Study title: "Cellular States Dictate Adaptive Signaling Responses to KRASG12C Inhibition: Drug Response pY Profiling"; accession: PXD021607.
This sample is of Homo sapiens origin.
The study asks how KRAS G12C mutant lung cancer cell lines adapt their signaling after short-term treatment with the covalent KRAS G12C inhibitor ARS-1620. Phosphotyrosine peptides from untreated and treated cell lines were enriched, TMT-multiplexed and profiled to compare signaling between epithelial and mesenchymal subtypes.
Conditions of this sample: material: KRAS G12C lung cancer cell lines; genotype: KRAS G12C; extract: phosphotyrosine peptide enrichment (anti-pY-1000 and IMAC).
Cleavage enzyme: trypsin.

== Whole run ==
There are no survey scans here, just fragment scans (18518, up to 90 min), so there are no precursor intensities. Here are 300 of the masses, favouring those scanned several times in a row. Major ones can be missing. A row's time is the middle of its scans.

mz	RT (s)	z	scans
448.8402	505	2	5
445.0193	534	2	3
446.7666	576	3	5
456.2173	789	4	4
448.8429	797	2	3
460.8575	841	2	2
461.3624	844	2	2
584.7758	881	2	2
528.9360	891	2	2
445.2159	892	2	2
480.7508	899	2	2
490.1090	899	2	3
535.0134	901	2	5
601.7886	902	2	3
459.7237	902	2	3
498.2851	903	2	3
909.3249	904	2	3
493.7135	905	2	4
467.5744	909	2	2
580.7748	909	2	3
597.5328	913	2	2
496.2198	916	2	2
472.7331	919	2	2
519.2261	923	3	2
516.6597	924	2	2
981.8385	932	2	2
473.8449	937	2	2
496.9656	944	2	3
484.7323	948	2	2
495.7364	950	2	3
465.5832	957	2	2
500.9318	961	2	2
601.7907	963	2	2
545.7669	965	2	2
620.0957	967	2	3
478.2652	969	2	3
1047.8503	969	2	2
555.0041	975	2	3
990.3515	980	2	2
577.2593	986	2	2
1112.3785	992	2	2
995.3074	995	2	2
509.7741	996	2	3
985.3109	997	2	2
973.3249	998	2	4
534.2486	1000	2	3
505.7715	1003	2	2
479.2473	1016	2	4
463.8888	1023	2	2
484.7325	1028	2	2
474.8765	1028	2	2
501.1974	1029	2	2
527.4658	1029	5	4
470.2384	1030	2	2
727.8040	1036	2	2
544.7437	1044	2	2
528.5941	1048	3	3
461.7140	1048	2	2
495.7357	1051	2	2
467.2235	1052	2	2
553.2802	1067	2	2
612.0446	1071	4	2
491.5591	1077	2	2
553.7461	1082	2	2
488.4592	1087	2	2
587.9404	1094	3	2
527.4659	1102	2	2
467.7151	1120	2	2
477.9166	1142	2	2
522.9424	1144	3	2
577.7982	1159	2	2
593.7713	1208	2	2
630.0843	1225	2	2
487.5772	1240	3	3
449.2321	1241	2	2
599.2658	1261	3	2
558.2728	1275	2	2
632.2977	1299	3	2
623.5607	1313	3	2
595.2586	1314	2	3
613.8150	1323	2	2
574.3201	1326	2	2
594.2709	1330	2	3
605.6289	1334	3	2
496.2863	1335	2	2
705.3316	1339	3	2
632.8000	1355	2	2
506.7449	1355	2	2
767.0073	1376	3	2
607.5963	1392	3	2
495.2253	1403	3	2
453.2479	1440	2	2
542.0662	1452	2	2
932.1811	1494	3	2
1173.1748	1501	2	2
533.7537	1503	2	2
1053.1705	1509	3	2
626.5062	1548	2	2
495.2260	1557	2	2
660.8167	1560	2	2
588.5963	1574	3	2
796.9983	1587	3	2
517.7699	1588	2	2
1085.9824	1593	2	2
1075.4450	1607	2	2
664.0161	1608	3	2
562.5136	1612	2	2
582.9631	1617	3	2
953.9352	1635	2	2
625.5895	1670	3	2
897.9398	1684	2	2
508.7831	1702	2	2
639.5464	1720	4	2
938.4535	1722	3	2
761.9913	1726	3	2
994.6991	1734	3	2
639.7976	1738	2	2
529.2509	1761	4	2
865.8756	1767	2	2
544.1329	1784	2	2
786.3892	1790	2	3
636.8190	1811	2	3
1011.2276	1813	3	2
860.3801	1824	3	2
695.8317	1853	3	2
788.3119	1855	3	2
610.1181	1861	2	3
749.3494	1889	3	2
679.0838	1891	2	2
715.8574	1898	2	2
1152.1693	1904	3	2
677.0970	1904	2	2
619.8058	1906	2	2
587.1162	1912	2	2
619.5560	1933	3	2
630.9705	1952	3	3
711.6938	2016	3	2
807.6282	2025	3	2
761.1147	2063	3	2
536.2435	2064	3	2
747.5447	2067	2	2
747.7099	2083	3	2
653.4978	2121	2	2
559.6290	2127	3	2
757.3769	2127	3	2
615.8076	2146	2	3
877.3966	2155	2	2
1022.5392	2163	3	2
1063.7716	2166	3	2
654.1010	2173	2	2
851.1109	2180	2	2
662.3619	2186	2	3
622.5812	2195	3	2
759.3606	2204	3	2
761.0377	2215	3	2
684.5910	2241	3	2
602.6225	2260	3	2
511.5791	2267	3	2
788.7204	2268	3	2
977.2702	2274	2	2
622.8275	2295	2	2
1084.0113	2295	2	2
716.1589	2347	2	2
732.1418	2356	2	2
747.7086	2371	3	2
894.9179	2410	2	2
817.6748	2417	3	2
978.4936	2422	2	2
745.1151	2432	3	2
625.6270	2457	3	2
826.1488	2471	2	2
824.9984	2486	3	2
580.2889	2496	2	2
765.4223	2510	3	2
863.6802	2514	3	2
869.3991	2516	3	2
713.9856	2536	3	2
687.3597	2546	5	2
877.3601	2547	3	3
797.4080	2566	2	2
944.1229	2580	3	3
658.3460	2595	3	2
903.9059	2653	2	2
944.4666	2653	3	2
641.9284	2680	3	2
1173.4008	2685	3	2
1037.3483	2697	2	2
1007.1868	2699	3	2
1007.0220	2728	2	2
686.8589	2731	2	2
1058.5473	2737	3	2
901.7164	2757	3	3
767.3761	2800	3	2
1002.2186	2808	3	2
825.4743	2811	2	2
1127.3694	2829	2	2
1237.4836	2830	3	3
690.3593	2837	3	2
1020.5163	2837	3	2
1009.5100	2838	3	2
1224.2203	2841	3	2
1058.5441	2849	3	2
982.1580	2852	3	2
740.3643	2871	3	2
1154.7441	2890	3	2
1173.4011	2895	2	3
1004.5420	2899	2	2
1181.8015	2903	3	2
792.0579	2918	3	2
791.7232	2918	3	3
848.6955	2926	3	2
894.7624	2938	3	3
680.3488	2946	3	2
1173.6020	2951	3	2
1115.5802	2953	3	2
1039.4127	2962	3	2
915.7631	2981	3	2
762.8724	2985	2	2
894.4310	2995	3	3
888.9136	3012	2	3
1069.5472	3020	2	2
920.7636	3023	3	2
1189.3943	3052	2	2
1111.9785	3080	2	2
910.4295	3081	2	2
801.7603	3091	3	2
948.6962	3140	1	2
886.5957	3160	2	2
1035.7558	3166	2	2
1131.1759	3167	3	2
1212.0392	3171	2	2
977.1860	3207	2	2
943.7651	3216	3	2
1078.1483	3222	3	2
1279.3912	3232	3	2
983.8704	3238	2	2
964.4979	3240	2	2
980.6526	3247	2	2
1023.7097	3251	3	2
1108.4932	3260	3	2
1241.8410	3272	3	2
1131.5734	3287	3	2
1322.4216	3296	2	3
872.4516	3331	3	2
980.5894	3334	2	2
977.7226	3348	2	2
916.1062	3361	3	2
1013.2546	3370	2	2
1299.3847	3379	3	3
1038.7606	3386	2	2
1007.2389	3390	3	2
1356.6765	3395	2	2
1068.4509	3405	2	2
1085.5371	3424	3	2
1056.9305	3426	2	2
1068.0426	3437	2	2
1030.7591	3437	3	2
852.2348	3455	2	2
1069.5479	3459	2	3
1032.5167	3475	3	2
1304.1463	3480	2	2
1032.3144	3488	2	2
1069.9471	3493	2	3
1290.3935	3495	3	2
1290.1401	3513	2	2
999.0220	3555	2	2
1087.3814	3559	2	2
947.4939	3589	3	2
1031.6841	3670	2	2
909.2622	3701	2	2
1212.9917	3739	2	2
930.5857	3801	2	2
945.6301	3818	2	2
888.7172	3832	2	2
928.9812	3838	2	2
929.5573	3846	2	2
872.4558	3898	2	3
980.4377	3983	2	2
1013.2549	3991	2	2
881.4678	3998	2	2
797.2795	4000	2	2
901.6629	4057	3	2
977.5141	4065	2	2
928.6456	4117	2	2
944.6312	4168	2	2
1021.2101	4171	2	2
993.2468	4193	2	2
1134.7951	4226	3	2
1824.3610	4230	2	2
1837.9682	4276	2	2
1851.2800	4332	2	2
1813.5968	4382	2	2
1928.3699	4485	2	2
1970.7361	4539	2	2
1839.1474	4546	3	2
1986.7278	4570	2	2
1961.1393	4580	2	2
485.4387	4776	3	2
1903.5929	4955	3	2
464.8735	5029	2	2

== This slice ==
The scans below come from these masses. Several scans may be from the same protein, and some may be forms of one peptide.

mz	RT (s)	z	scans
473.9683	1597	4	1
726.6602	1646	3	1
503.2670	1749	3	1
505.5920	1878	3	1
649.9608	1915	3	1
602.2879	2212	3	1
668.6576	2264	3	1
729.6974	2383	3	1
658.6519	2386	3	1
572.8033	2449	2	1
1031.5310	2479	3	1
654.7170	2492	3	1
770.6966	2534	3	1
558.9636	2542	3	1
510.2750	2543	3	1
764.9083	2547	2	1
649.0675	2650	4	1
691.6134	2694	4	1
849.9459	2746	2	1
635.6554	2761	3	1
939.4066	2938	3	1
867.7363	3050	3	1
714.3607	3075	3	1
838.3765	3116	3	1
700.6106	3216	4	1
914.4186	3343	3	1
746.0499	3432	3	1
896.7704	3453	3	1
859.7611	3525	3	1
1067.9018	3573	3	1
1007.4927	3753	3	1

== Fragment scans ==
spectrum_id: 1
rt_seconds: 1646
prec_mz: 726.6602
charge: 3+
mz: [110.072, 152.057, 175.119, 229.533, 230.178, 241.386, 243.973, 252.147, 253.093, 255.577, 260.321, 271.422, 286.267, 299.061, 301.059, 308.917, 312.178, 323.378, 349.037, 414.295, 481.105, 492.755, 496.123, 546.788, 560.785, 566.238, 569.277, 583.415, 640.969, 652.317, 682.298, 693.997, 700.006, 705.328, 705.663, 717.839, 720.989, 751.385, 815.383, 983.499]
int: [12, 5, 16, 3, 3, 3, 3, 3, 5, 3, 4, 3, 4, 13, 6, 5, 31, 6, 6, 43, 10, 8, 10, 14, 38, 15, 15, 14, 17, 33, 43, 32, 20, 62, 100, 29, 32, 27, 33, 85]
Proposed sequence: [TMT6plex]-ALPQNDDHY[Phospho]VM[Oxidation]QEHR
Certainty: 0.98
Labelled peaks: Imm-H at 110.072 | y1 at 175.119 | internal DH at 253.093 | y2 at 312.178 | b2 at 414.295 | internal DHY[Phospho] at 496.123 | b8(2+) at 560.785 | y4 at 569.277 | y5-CH4SO at 652.317 | b9(2+) at 682.298 | prec-H3PO4(3+) at 693.997 | prec-CH4SO(3+) at 705.328 | prec-CH4SO(3+) M+1 at 705.663 | prec-NH3(3+) at 720.989 | y6-CH4SO at 751.385 | y6 at 815.383 | b7 at 983.499

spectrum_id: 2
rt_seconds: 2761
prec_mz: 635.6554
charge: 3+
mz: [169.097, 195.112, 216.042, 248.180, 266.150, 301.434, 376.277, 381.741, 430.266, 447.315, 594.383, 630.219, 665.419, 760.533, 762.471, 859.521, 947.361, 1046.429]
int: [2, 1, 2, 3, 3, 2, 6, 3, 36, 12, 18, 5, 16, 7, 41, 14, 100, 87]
Proposed sequence: [TMT6plex]-EETY[Phospho]DVPPAFAK[TMT6plex]
Certainty: 0.98
Labelled peaks: internal PA at 169.097 | internal PP at 195.112 | Imm-Y(ph) at 216.042 | internal PPA at 266.150 | y1 at 376.277 | y5(2+) at 381.741 | y6(2+) at 430.266 | y2 at 447.315 | y3 at 594.383 | y4 at 665.419 | y5 at 762.471 | y6 at 859.521 | b5 at 947.361 | b6 at 1046.429

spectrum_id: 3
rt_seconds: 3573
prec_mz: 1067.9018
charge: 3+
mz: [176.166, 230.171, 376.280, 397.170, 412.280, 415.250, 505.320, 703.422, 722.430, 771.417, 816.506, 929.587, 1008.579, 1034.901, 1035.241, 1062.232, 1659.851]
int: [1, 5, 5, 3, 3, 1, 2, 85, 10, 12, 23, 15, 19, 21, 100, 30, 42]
Proposed sequence: [TMT6plex]-S[Phospho]LTETELTK[TMT6plex]PNY[Phospho]LYLLPTEK[TMT6plex] picked at isotope +1
Certainty: 0.45
Alternative assignments: [TMT6plex]-S[Phospho]LTETELTK[TMT6plex]PNYLY[Phospho]LLPTEK[TMT6plex] picked at isotope +1 (0.40)
Localization is not certain.
Labelled peaks, assuming the first: whole tag at 230.171 | y1 at 376.280 | b1 at 397.170 | b2-H3PO4 at 412.280 | y2 at 505.320 | y4 at 703.422 | b9-H3PO4(2+) at 722.430 | b9(2+) at 771.417 | y5 at 816.506 | y6 at 929.587 | prec-H3PO4(3+) at 1034.901 | prec-H3PO4(3+) M+1 at 1035.241 | y11 at 1659.851

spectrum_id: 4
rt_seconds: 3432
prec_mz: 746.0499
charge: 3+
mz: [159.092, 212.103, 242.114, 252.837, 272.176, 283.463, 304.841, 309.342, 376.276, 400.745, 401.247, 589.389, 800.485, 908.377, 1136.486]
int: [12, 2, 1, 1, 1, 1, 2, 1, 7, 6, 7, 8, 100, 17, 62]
Proposed sequence: [TMT6plex]-NSSY[Phospho]FVEWIPNNVK[TMT6plex] picked at isotope +1
Certainty: 0.90
Labelled peaks: Imm-W at 159.092 | internal PN at 212.103 | y1 at 376.276 | y5(2+) at 400.745 | y5(2+) M+1 at 401.247 | y3 at 589.389 | y5 at 800.485 | b5 at 908.377 | b7 at 1136.486

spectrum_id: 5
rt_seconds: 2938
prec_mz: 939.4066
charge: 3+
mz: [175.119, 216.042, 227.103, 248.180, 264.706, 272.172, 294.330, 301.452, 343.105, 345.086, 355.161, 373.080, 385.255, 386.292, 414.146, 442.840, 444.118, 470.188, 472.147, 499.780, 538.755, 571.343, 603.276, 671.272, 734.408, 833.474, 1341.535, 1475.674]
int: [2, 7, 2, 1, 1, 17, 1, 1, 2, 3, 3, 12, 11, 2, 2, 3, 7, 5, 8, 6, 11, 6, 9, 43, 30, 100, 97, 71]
Proposed sequence: [TMT6plex]-VGQGYVY[Phospho]EAAQPEQDEY[Phospho]DIPR
Certainty: 0.90
Labelled peaks: y1 at 175.119 | Imm-Y(ph) at 216.042 | internal PE at 227.103 | y2 at 272.172 | internal VY[Phospho] at 343.105 | internal Y[Phospho]E-CO at 345.086 | internal QPE at 355.161 | internal Y[Phospho]E at 373.080 | y3 at 385.255 | internal Y[Phospho]EA at 444.118 | internal PEQD at 470.188 | internal VY[Phospho]E at 472.147 | b4 at 571.343 | y10(2+) at 671.272 | b5 at 734.408 | b6 at 833.474 | y10 at 1341.535 | b11 at 1475.674

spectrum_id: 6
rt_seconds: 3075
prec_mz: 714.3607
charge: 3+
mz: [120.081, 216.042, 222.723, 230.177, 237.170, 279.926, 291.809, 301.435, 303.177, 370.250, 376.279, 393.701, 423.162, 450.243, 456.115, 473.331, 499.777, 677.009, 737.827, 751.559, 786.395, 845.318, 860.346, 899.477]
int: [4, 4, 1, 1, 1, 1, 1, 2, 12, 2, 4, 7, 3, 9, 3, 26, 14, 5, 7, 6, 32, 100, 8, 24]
Proposed sequence: [TMT6plex]-GQENQLVALIPY[Phospho]SDQR picked at isotope +1
Certainty: 0.85
Labelled peaks: Imm-Y(ph) at 216.042 | y2 at 303.177 | y6(2+) at 423.162 | b5 at 786.395 | y6 at 845.318 | b6 at 899.477

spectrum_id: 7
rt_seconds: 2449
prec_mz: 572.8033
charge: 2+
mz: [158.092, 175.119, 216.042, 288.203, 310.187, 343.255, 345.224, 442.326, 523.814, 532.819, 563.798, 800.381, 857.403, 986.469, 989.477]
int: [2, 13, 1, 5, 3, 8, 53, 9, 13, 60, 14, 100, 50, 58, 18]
Proposed sequence: [TMT6plex]-LVY[Phospho]DGIR
Certainty: 0.98
Labelled peaks: y1-NH3 at 158.092 | y1 at 175.119 | Imm-Y(ph) at 216.042 | y2 at 288.203 | b1 at 343.255 | y3 at 345.224 | b2 at 442.326 | prec-H3PO4(2+) at 523.814 | prec-H2O(2+) at 563.798 | b4 at 800.381 | b5 at 857.403

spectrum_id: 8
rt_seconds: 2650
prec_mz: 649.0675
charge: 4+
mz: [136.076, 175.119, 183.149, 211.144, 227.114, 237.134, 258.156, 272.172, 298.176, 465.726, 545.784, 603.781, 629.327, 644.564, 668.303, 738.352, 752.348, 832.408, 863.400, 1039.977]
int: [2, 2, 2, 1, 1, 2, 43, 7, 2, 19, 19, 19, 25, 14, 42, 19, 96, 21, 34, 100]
Proposed sequence: [TMT6plex]-GY[Phospho]FPRFEEPAPLSYDSRPR
Certainty: 0.90
Labelled peaks: Imm-Y at 136.076 | y1 at 175.119 | internal PL-CO at 183.149 | internal PL at 211.144 | y4(2+) at 258.156 | y2 at 272.172 | internal PLS at 298.176 | b5(2+) at 465.726 | y9(2+) at 545.784 | b7(2+) at 603.781 | internal PAPLSY at 629.327 | prec-H2O(4+) at 644.564 | b8(2+) at 668.303 | b10(2+) at 752.348 | y14(2+) at 832.408 | y7-NH3 at 863.400 | b15(2+) at 1039.977

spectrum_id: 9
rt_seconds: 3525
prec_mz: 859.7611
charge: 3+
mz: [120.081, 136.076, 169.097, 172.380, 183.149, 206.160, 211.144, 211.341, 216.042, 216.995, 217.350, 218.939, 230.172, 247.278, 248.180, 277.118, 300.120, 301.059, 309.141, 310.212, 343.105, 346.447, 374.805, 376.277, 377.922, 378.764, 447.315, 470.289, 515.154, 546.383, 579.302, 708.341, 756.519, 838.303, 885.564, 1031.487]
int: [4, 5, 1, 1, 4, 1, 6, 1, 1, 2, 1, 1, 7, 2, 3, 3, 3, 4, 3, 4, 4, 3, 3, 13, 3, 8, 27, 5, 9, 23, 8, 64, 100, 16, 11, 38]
Proposed sequence: [TMT6plex]-FSDEPPEVY[Phospho]GDFEPLVAK[TMT6plex]
Certainty: 0.90
Labelled peaks: Imm-F at 120.081 | Imm-Y at 136.076 | internal PL-CO at 183.149 | internal PL at 211.144 | Imm-Y(ph) at 216.042 | whole tag at 230.172 | internal FE at 277.118 | internal Y[Phospho]G at 301.059 | internal PLV at 310.212 | internal VY[Phospho] at 343.105 | y1 at 376.277 | y5(2+) at 378.764 | y2 at 447.315 | internal VY[Phospho]GD at 515.154 | y3 at 546.383 | b3 at 579.302 | b4 at 708.341 | y5 at 756.519 | y6 at 885.564 | b7 at 1031.487

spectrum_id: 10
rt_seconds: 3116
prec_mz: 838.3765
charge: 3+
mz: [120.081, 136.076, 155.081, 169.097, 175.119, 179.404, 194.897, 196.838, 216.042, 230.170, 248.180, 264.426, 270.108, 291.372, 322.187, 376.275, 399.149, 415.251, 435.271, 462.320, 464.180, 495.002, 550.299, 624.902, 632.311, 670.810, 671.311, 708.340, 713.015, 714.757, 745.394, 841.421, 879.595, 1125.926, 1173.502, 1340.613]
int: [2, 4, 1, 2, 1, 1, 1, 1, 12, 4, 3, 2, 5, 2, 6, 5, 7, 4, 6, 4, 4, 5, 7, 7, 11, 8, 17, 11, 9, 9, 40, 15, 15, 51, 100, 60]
Proposed sequence: [TMT6plex]-ESEGLY[Phospho]GQPGDETYQDIFR
Certainty: 0.90
Labelled peaks: Imm-F at 120.081 | Imm-Y at 136.076 | internal PG at 155.081 | y1 at 175.119 | Imm-Y(ph) at 216.042 | whole tag at 230.170 | internal PGD at 270.108 | y2 at 322.187 | internal PGDE at 399.149 | y3 at 435.271 | y4 at 550.299 | b4 at 632.311 | y11(2+) at 670.810 | b5 at 745.394 | y6 at 841.421 | b8 at 1173.502 | y11 at 1340.613

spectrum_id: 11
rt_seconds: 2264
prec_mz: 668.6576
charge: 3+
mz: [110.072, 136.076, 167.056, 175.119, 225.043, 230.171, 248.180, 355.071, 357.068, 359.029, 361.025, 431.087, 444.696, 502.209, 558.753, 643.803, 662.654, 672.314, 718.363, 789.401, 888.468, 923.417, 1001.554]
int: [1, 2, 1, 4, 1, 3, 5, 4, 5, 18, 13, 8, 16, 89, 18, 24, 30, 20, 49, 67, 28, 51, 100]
Proposed sequence: [TMT6plex]-Y[Phospho]GSRDDLVAGPGFGGAR
Certainty: 0.70
Alternative assignments: [TMT6plex]-YGS[Phospho]RDDLVAGPGFGGAR (0.15)
Localization is not certain.
Labelled peaks, assuming the first: Imm-Y at 136.076 | y1 at 175.119 | whole tag at 230.171 | b5(2+) at 444.696 | b6(2+) at 502.209 | b7(2+) at 558.753 | b9(2+) at 643.803 | prec-H2O(3+) at 662.654 | b10(2+) at 672.314 | y8 at 718.363 | y9 at 789.401 | y10 at 888.468 | y11 at 1001.554

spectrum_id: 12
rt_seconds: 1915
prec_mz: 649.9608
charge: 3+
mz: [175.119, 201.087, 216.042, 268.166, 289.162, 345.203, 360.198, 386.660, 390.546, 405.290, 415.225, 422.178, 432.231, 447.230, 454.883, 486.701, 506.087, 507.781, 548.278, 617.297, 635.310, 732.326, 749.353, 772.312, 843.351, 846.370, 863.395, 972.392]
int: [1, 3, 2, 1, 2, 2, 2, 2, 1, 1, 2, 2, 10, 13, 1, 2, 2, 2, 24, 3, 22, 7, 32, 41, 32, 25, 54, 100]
Proposed sequence: [TMT6plex]-DSPY[Phospho]AEINNSTSANR
Certainty: 0.99
Labelled peaks: y1 at 175.119 | internal AE at 201.087 | Imm-Y(ph) at 216.042 | y2 at 289.162 | y3 at 360.198 | b2 at 432.231 | y4 at 447.230 | y5 at 548.278 | prec-H3PO4(3+) at 617.297 | y6 at 635.310 | y7-NH3 at 732.326 | y7 at 749.353 | b4 at 772.312 | b5 at 843.351 | y8-NH3 at 846.370 | y8 at 863.395 | b6 at 972.392

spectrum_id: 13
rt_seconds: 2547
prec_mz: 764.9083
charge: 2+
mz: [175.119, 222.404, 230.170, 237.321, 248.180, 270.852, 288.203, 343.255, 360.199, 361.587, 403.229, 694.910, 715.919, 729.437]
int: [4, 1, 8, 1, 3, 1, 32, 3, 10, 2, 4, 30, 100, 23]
Relative to scan 7, this peptide measures about 384.21 Da heavier. The peaks in common include that scan's b1, y1 and y2. Moved by the same mass: that scan's y3 to 729.437 (y6 here).
Proposed sequence: [TMT6plex]-LVY[Phospho]DGIRDIR
Certainty: 0.99
Labelled peaks: y1 at 175.119 | whole tag at 230.170 | y2 at 288.203 | b1 at 343.255 | y3 at 403.229 | prec-H3PO4(2+) at 715.919 | y6 at 729.437

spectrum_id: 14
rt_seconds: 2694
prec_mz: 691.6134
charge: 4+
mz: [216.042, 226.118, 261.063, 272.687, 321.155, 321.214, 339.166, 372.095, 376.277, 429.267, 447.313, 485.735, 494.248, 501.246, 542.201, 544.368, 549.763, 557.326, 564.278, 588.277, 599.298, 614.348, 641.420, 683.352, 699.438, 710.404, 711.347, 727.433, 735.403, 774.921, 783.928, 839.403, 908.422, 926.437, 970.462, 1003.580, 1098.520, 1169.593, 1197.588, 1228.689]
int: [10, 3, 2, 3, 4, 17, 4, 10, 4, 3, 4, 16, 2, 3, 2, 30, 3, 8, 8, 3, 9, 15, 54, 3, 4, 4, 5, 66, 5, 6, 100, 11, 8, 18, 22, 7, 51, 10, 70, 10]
Proposed sequence: [TMT6plex]-AQQGLY[Phospho]QVPGPSPQFQSPPAK[TMT6plex]
Certainty: 0.99
Labelled peaks: Imm-Y(ph) at 216.042 | internal PQ at 226.118 | y3(2+) at 272.687 | y4(2+) at 321.214 | internal PGPS at 339.166 | internal Y[Phospho]Q at 372.095 | y1 at 376.277 | b2 at 429.267 | y2 at 447.313 | internal PQFQ at 501.246 | internal QGLY[Phospho] at 542.201 | y3 at 544.368 | b3 at 557.326 | internal PGPSPQ at 564.278 | internal PQFQS at 588.277 | b4 at 614.348 | y4 at 641.420 | a5 at 699.438 | b5-NH3 at 710.404 | b5 at 727.433 | y12(2+) at 735.403 | y13-H2O(2+) at 774.921 | y13(2+) at 783.928 | b6 at 970.462 | y7 at 1003.580 | b7 at 1098.520 | a8 at 1169.593 | b8 at 1197.588 | y9 at 1228.689

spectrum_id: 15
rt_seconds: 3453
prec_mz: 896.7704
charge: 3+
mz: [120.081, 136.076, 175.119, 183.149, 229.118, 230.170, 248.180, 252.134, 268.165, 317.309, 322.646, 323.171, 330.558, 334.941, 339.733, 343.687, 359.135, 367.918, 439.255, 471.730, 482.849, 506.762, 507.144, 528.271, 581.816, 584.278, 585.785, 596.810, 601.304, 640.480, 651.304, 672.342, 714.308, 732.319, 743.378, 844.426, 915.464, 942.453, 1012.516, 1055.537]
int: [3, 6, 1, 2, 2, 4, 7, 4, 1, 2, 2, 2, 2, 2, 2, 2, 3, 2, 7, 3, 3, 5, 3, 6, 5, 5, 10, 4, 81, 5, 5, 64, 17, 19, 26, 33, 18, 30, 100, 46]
Proposed sequence: [TMT6plex]-AY[Phospho]TSPLIDMFNNPATAAPNSQR
Certainty: 0.90
Labelled peaks: Imm-F at 120.081 | Imm-Y at 136.076 | y1 at 175.119 | internal ID at 229.118 | whole tag at 230.170 | internal PLID at 439.255 | y10(2+) at 506.762 | y5-NH3 at 584.278 | y5 at 601.304 | y6 at 672.342 | b4-H2O at 714.308 | b4 at 732.319 | y7 at 743.378 | y8 at 844.426 | y9 at 915.464 | b6 at 942.453 | y10 at 1012.516 | b7 at 1055.537

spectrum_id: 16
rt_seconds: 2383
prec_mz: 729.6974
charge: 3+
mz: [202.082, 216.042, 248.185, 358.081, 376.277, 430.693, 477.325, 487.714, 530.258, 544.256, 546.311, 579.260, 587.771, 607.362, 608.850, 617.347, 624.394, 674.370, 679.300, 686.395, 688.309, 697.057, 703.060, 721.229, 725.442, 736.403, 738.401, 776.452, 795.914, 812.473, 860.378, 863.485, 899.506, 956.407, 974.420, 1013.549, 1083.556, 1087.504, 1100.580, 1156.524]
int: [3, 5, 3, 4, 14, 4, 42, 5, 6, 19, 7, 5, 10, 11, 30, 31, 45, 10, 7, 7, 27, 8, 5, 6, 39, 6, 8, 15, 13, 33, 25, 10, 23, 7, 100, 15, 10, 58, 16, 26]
Proposed sequence: [TMT6plex]-QTSAY[Phospho]NISNSSTFTK[TMT6plex]
Certainty: 0.99
Labelled peaks: internal SN at 202.082 | Imm-Y(ph) at 216.042 | internal Y[Phospho]N at 358.081 | y1 at 376.277 | y2 at 477.325 | b3 at 546.311 | y3-NH3 at 607.362 | b4 at 617.347 | y3 at 624.394 | y4 at 725.442 | y5 at 812.473 | b5 at 860.378 | y6 at 899.506 | b6-H2O at 956.407 | b6 at 974.420 | y7 at 1013.549 | y8-NH3 at 1083.556 | b7 at 1087.504 | y8 at 1100.580 | b8-H2O at 1156.524

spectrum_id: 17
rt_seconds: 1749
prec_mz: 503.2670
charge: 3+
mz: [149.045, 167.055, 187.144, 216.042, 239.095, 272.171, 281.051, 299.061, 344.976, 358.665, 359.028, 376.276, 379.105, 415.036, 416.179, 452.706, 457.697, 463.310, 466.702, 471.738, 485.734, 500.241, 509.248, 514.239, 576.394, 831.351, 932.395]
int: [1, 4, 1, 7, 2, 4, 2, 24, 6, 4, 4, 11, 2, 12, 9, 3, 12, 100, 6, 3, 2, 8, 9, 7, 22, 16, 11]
Proposed sequence: [Acetyl]-MTRGGGGGDTISK[TMT6plex]
Certainty: 0.30
Labelled peaks: b8(2+) at 358.665 | y1 at 376.276 | b9(2+) at 416.179 | b10-H2O(2+) at 457.697 | y2 at 463.310 | b10(2+) at 466.702 | b11-H2O(2+) at 514.239 | y3 at 576.394 | b9 at 831.351 | b10 at 932.395

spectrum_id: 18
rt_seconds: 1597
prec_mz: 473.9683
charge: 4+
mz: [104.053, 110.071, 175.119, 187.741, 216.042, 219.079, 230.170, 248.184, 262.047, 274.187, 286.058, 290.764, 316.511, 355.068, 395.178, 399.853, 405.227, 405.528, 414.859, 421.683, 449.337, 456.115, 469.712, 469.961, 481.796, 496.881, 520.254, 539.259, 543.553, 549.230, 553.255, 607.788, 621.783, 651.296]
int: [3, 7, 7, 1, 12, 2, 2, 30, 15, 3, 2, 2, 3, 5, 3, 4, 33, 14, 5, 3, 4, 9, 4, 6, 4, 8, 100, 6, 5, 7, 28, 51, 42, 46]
Proposed sequence: [TMT6plex]-Y[Phospho]RFQSNHMDMVR
Certainty: 0.95
Labelled peaks: Imm-M at 104.053 | Imm-H at 110.071 | y1 at 175.119 | Imm-Y(ph) at 216.042 | whole tag at 230.170 | y2 at 274.187 | y3 at 405.227 | b7(3+) at 414.859 | prec-NH3(4+) at 469.712 | prec-NH3(4+) M+1 at 469.961 | b9(3+) at 496.881 | y4 at 520.254 | b6(2+) at 553.255 | b7(2+) at 621.783 | y5 at 651.296

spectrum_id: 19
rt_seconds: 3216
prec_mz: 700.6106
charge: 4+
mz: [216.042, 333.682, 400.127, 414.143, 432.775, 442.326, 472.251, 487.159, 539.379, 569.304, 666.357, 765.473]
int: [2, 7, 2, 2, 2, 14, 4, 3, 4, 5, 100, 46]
Proposed sequence: [TMT6plex]-VLPPEVADGGVVDSGVY[Phospho]AVPPPAER
Certainty: 0.90
Labelled peaks: Imm-Y(ph) at 216.042 | y6(2+) at 333.682 | internal GVY[Phospho] at 400.127 | internal VY[Phospho]A at 414.143 | b2 at 442.326 | y4 at 472.251 | internal SGVY[Phospho] at 487.159 | b3 at 539.379 | y5 at 569.304 | y6 at 666.357 | b5 at 765.473

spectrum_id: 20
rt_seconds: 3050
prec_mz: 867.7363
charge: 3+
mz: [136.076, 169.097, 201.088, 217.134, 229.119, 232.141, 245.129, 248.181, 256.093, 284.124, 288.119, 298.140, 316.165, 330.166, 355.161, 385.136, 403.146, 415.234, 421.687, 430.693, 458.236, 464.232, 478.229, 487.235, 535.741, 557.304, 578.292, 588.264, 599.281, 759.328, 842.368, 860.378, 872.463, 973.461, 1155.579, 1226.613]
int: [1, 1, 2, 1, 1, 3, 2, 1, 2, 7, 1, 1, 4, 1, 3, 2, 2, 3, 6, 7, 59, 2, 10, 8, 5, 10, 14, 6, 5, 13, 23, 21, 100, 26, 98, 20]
Proposed sequence: [TMT6plex]-SAY[Phospho]QTIDSAEAPADPFAVPEGR
Certainty: 0.90
Labelled peaks: Imm-Y at 136.076 | internal AP at 169.097 | internal AE at 201.088 | internal PF-CO at 217.134 | internal ID at 229.119 | y2 at 232.141 | internal PF at 245.129 | internal PAD at 284.124 | internal SAE at 288.119 | internal EAP at 298.140 | internal PFA at 316.165 | internal TID at 330.166 | internal APAD at 355.161 | internal DSAE at 403.146 | internal PFAV at 415.234 | y4 at 458.236 | y5 at 557.304 | y11(2+) at 578.292 | internal PADPFA at 599.281 | b4 at 759.328 | b5-H2O at 842.368 | b5 at 860.378 | y8 at 872.463 | b6 at 973.461 | y11 at 1155.579 | y12 at 1226.613

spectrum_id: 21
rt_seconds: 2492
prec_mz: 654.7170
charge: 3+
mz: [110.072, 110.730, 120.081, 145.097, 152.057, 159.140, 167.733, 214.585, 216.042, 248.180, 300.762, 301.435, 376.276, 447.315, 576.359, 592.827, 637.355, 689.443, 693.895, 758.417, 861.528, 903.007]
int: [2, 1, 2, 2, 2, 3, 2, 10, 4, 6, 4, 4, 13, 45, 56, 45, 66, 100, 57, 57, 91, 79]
Proposed sequence: [TMT6plex]-Y[Phospho]K[TMT6plex]ASITALEAK[TMT6plex]
Certainty: 0.98
Labelled peaks: Imm-Y(ph) at 216.042 | y1 at 376.276 | y2 at 447.315 | y3 at 576.359 | b6-H2O(2+) at 592.827 | b7(2+) at 637.355 | y4 at 689.443 | b8(2+) at 693.895 | b9(2+) at 758.417 | y6 at 861.528

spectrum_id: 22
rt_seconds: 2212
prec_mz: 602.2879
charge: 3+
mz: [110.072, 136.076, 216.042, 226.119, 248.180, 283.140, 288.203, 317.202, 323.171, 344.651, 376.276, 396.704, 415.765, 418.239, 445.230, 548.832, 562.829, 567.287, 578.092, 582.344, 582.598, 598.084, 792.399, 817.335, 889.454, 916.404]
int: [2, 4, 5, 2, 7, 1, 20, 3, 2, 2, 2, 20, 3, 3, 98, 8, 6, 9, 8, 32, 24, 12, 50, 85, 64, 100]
Proposed sequence: [TMT6plex]-SY[Phospho]EQVPPQGFTSR
Certainty: 0.90
Labelled peaks: Imm-Y at 136.076 | Imm-Y(ph) at 216.042 | internal PQ at 226.119 | internal PQG at 283.140 | b1 at 317.202 | internal PPQ at 323.171 | y7(2+) at 396.704 | y8(2+) at 445.230 | y5 at 567.287 | y7 at 792.399 | b4 at 817.335 | y8 at 889.454 | b5 at 916.404

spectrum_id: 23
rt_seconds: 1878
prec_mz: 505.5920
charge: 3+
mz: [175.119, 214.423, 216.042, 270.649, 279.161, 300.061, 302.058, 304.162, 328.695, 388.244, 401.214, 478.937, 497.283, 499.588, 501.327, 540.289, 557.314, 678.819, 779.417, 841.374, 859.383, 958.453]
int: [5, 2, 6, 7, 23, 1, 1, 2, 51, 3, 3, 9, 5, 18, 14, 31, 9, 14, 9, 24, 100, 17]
Proposed sequence: [TMT6plex]-GTLY[Phospho]DVPRER
Certainty: 0.99
Labelled peaks: y1 at 175.119 | Imm-Y(ph) at 216.042 | y4-NH3(2+) at 270.649 | y4(2+) at 279.161 | y2 at 304.162 | y5(2+) at 328.695 | b2 at 388.244 | prec-H2O(3+) at 499.588 | b3 at 501.327 | y4-NH3 at 540.289 | y4 at 557.314 | b5-H2O at 841.374 | b5 at 859.383 | b6 at 958.453

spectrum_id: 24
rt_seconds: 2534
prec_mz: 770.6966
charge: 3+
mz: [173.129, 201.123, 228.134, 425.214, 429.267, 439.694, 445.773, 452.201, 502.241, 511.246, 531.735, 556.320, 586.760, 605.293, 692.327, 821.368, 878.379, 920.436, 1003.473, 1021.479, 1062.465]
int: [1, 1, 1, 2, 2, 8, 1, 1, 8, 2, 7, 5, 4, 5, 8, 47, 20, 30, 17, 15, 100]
Proposed sequence: [TMT6plex]-C[Carbamidomethyl]TNSEVTVQPSPY[Phospho]LSYR
Certainty: 0.85
Alternative assignments: [TMT6plex]-C[Carbamidomethyl]TNSEVTVQPSPYLSY[Phospho]R (0.10)
Localization is not certain.
Labelled peaks, assuming the first: internal VT-CO at 173.129 | internal VT at 201.123 | internal VQ at 228.134 | y3 at 425.214 | y6(2+) at 439.694 | y8(2+) at 531.735 | y9-H2O(2+) at 586.760 | b3 at 605.293 | b4 at 692.327 | b5 at 821.368 | y6 at 878.379 | b6 at 920.436 | b7-H2O at 1003.473 | b7 at 1021.479 | y8 at 1062.465

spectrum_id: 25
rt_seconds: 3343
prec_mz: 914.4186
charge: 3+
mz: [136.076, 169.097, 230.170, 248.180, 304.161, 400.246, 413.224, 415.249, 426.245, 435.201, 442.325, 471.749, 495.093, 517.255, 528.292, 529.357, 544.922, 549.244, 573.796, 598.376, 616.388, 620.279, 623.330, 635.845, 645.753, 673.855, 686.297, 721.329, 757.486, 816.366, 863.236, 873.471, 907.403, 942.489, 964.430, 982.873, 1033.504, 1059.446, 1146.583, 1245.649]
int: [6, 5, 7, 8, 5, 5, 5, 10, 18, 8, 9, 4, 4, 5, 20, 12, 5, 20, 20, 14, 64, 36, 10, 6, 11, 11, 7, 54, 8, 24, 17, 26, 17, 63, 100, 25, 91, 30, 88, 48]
Proposed sequence: [TMT6plex]-LVSSPC[Carbamidomethyl]C[Carbamidomethyl]IVTSTY[Phospho]GWTANMER
Certainty: 0.45
Alternative assignments: [TMT6plex]-LVSSPC[Carbamidomethyl]C[Carbamidomethyl]IVTS[Phospho]TYGWTANMER (0.25); [TMT6plex]-LVSSPC[Carbamidomethyl]C[Carbamidomethyl]IVTST[Phospho]YGWTANMER (0.25)
Localization is not certain.
Labelled peaks, assuming the first: Imm-Y at 136.076 | whole tag at 230.170 | y2 at 304.161 | y3 at 435.201 | b2 at 442.325 | b3 at 529.357 | y4 at 549.244 | b4-H2O at 598.376 | b4 at 616.388 | y5 at 620.279 | y10-H2O(2+) at 645.753 | y6 at 721.329 | b6 at 873.471 | y7 at 907.403 | y8 at 964.430 | b7 at 1033.504 | b8 at 1146.583 | b9 at 1245.649

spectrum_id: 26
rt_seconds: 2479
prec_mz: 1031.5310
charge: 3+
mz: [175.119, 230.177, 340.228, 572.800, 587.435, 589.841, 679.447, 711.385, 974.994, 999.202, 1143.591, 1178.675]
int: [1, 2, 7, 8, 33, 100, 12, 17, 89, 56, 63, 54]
Proposed sequence: [TMT6plex]-K[TMT6plex]PTY[Phospho]DPVSEDQDPLSSDFK[TMT6plex]R picked at isotope +1
Certainty: 0.75
Alternative assignments: [TMT6plex]-K[TMT6plex]PT[Phospho]YDPVSEDQDPLSSDFK[TMT6plex]R picked at isotope +1 (0.15)
Localization is not certain.
Labelled peaks, assuming the first: y1 at 175.119 | y3(2+) at 340.228 | b1 at 587.435 | y8(2+) at 589.841 | y3 at 679.447 | y10(2+) at 711.385 | y15(2+) at 974.994 | b5 at 1143.591 | y8 at 1178.675

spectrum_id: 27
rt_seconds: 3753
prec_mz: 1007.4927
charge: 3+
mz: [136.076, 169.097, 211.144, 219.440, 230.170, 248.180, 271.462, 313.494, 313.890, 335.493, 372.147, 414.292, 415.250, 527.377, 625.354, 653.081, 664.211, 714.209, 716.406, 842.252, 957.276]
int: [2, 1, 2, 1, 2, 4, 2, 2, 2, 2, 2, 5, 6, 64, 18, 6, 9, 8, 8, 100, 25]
Proposed sequence: [TMT6plex]-LALPPPTENSSLSSITLLDPGEHY[Phospho]C[Carbamidomethyl]
Certainty: 0.60
Labelled peaks: Imm-Y at 136.076 | internal LP at 211.144 | whole tag at 230.170 | b2 at 414.292 | b3 at 527.377 | internal PGEHY[Phospho] at 664.211 | y6 at 842.252 | y7 at 957.276

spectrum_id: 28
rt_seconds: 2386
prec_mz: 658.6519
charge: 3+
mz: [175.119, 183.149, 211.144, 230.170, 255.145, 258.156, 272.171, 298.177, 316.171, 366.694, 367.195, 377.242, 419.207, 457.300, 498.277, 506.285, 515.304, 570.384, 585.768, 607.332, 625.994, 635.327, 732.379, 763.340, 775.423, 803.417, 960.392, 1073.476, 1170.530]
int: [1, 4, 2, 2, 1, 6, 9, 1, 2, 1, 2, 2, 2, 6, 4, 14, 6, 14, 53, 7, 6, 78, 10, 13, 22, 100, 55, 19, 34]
Proposed sequence: [TMT6plex]-FEEPAPLSY[Phospho]DSRPR picked at isotope +1
Certainty: 0.95
Labelled peaks: y1 at 175.119 | internal PL-CO at 183.149 | internal PL at 211.144 | whole tag at 230.170 | y2-NH3 at 255.145 | y4(2+) at 258.156 | y2 at 272.171 | internal PLS at 298.177 | b1 at 377.242 | y4-NH3 at 498.277 | b2 at 506.285 | y4 at 515.304 | y9(2+) at 585.768 | a3 at 607.332 | b3 at 635.327 | b4 at 732.379 | a5 at 775.423 | b5 at 803.417 | y7 at 960.392 | y8 at 1073.476 | y9 at 1170.530

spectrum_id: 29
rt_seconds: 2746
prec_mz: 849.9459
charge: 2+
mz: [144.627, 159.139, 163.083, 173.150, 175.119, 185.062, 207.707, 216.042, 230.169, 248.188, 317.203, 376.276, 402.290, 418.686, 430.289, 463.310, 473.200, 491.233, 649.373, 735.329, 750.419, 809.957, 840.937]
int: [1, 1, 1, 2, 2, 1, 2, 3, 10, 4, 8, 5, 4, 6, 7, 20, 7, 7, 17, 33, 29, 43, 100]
Proposed sequence: [TMT6plex]-SIY[Phospho]YITGESK[TMT6plex]
Certainty: 0.50
Alternative assignments: [TMT6plex]-SIYY[Phospho]ITGESK[TMT6plex] (0.45)
Localization is not certain.
Labelled peaks, assuming the first: Imm-Y(ph) at 216.042 | whole tag at 230.169 | b1 at 317.203 | y1 at 376.276 | a2 at 402.290 | b2 at 430.289 | y2 at 463.310 | y4 at 649.373 | y5 at 750.419 | prec-H2O(2+) at 840.937

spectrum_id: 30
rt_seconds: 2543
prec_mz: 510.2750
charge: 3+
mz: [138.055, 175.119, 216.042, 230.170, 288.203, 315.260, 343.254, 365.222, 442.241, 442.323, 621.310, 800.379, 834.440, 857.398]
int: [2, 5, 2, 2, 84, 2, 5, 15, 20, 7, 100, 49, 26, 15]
The same neutral mass as scan 13, in a different charge state and at about the same time. The peaks in common include scan 13's b1, y1 and y2.
Proposed sequence: [TMT6plex]-LVY[Phospho]DGIRDIR
Certainty: 0.99
Labelled peaks: y1 at 175.119 | Imm-Y(ph) at 216.042 | whole tag at 230.170 | y2 at 288.203 | a1 at 315.260 | b1 at 343.254 | y6(2+) at 365.222 | internal DGIR at 442.241 | b2 at 442.323 | b8(2+) at 621.310 | b4 at 800.379 | b5 at 857.398

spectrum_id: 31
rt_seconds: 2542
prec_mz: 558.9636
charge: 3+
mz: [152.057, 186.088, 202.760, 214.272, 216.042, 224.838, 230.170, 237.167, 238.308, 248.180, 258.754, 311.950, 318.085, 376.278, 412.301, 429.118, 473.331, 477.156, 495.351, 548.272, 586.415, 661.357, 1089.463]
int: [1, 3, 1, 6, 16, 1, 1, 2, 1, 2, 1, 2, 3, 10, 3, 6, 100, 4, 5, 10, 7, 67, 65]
Proposed sequence: [TMT6plex]-ASC[Carbamidomethyl]LY[Phospho]GQLPK[TMT6plex]
Certainty: 0.95
Labelled peaks: internal GQ at 186.088 | Imm-Y(ph) at 216.042 | whole tag at 230.170 | y2(2+) at 237.167 | y1 at 376.278 | internal Y[Phospho]GQ at 429.118 | y2 at 473.331 | b3 at 548.272 | y3 at 586.415 | b4 at 661.357 | b7 at 1089.463

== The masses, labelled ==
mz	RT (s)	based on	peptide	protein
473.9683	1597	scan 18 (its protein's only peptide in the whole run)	[TMT6plex]-Y[Phospho]RFQSNHMDMVR	MTHFS (rests on one peptide)
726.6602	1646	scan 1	[TMT6plex]-ALPQNDDHY[Phospho]VM[Oxidation]QEHR	TNK2
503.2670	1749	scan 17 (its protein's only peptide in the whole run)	[Acetyl]-MTRGGGGGDTISK[TMT6plex] (only a guess)	TCP11, if the peptide is right (rests on one peptide)
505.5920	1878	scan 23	[TMT6plex]-GTLY[Phospho]DVPRER	BCAR1
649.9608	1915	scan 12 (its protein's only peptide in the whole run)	[TMT6plex]-DSPY[Phospho]AEINNSTSANR	MEGF10 (rests on one peptide)
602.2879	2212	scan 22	[TMT6plex]-SY[Phospho]EQVPPQGFTSR	TJP1
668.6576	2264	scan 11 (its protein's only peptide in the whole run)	[TMT6plex]-Y[Phospho]GSRDDLVAGPGFGGAR (site uncertain)	ZDHHC8 (rests on one peptide)
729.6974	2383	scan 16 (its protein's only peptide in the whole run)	[TMT6plex]-QTSAY[Phospho]NISNSSTFTK[TMT6plex]	PLXNA1 (rests on one peptide)
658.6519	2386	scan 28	[TMT6plex]-FEEPAPLSY[Phospho]DSRPR picked at isotope +1	TJP1
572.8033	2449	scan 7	[TMT6plex]-LVY[Phospho]DGIR	CTNNA1
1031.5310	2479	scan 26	[TMT6plex]-K[TMT6plex]PTY[Phospho]DPVSEDQDPLSSDFK[TMT6plex]R picked at isotope +1 (site uncertain)	TNK2
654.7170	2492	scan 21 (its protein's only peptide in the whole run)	[TMT6plex]-Y[Phospho]K[TMT6plex]ASITALEAK[TMT6plex]	MYH9 (rests on one peptide)
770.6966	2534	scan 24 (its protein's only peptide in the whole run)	[TMT6plex]-C[Carbamidomethyl]TNSEVTVQPSPY[Phospho]LSYR (site uncertain)	CDC123 (rests on one peptide)
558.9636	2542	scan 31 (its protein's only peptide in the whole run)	[TMT6plex]-ASC[Carbamidomethyl]LY[Phospho]GQLPK[TMT6plex]	GSTP1 (rests on one peptide)
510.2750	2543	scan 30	[TMT6plex]-LVY[Phospho]DGIRDIR	CTNNA1
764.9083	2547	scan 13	[TMT6plex]-LVY[Phospho]DGIRDIR	CTNNA1
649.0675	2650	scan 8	[TMT6plex]-GY[Phospho]FPRFEEPAPLSYDSRPR	TJP1
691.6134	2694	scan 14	[TMT6plex]-AQQGLY[Phospho]QVPGPSPQFQSPPAK[TMT6plex]	BCAR1
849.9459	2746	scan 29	[TMT6plex]-SIY[Phospho]YITGESK[TMT6plex] (site uncertain)	HSP90AB1 (or a close relative)
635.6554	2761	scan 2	[TMT6plex]-EETY[Phospho]DVPPAFAK[TMT6plex]	BCAR1
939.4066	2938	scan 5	[TMT6plex]-VGQGYVY[Phospho]EAAQPEQDEY[Phospho]DIPR	BCAR1
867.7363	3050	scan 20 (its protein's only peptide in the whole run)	[TMT6plex]-SAY[Phospho]QTIDSAEAPADPFAVPEGR	AGTRAP (rests on one peptide)
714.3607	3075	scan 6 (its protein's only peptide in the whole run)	[TMT6plex]-GQENQLVALIPY[Phospho]SDQR picked at isotope +1	TMEM106B (rests on one peptide)
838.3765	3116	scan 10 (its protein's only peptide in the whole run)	[TMT6plex]-ESEGLY[Phospho]GQPGDETYQDIFR	ACAP2 (rests on one peptide)
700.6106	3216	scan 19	[TMT6plex]-VLPPEVADGGVVDSGVY[Phospho]AVPPPAER	BCAR1
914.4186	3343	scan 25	[TMT6plex]-LVSSPC[Carbamidomethyl]C[Carbamidomethyl]IVTSTY[Phospho]GWTANMER (site uncertain)	HSP90AB1
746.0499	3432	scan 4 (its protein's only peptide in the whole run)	[TMT6plex]-NSSY[Phospho]FVEWIPNNVK[TMT6plex] picked at isotope +1	TUBB4B (or a close relative) (rests on one peptide)
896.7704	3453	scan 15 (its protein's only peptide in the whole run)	[TMT6plex]-AY[Phospho]TSPLIDMFNNPATAAPNSQR	BAIAP2L1 (rests on one peptide)
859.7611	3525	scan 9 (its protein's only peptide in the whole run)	[TMT6plex]-FSDEPPEVY[Phospho]GDFEPLVAK[TMT6plex]	TOR1AIP1 (rests on one peptide)
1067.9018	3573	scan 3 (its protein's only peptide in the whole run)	[TMT6plex]-S[Phospho]LTETELTK[TMT6plex]PNY[Phospho]LYLLPTEK[TMT6plex] picked at isotope +1 (site uncertain)	OSMR (rests on one peptide)
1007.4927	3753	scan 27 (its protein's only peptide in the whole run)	[TMT6plex]-LALPPPTENSSLSSITLLDPGEHY[Phospho]C[Carbamidomethyl] (uncertain)	OSMR, if the peptide is right (rests on one peptide)

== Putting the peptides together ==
- Scans 1 and 26: 2 peptides of Activated CDC42 kinase 1 (TNK2, Q07912). These scans cover residues 276-290 and 515-534 of its 1038 residues.
- Scans 2, 5, 14, 19 and 23: 5 peptides of Breast cancer anti-estrogen resistance protein 1 (BCAR1, P56945). These scans cover residues 123-143, 218-238, 324-335 and 384-418 of its 870 residues.
- Scans 7, 13 and 30: 2 peptides of Catenin alpha-1 (CTNNA1, P35221). These scans cover residues 617-626 of its 906 residues.
- Scans 8, 22 and 28: 3 peptides of Tight junction protein 1 (TJP1, Q07157). These scans cover residues 1127-1145 and 1198-1210 of its 1748 residues.
- Scans 25 and 29: 2 peptides of Heat shock protein HSP 90-beta (HSP90AB1, P08238). These scans cover residues 482-491 and 584-604 of its 724 residues. 1 of the peptides could also come from a close relative.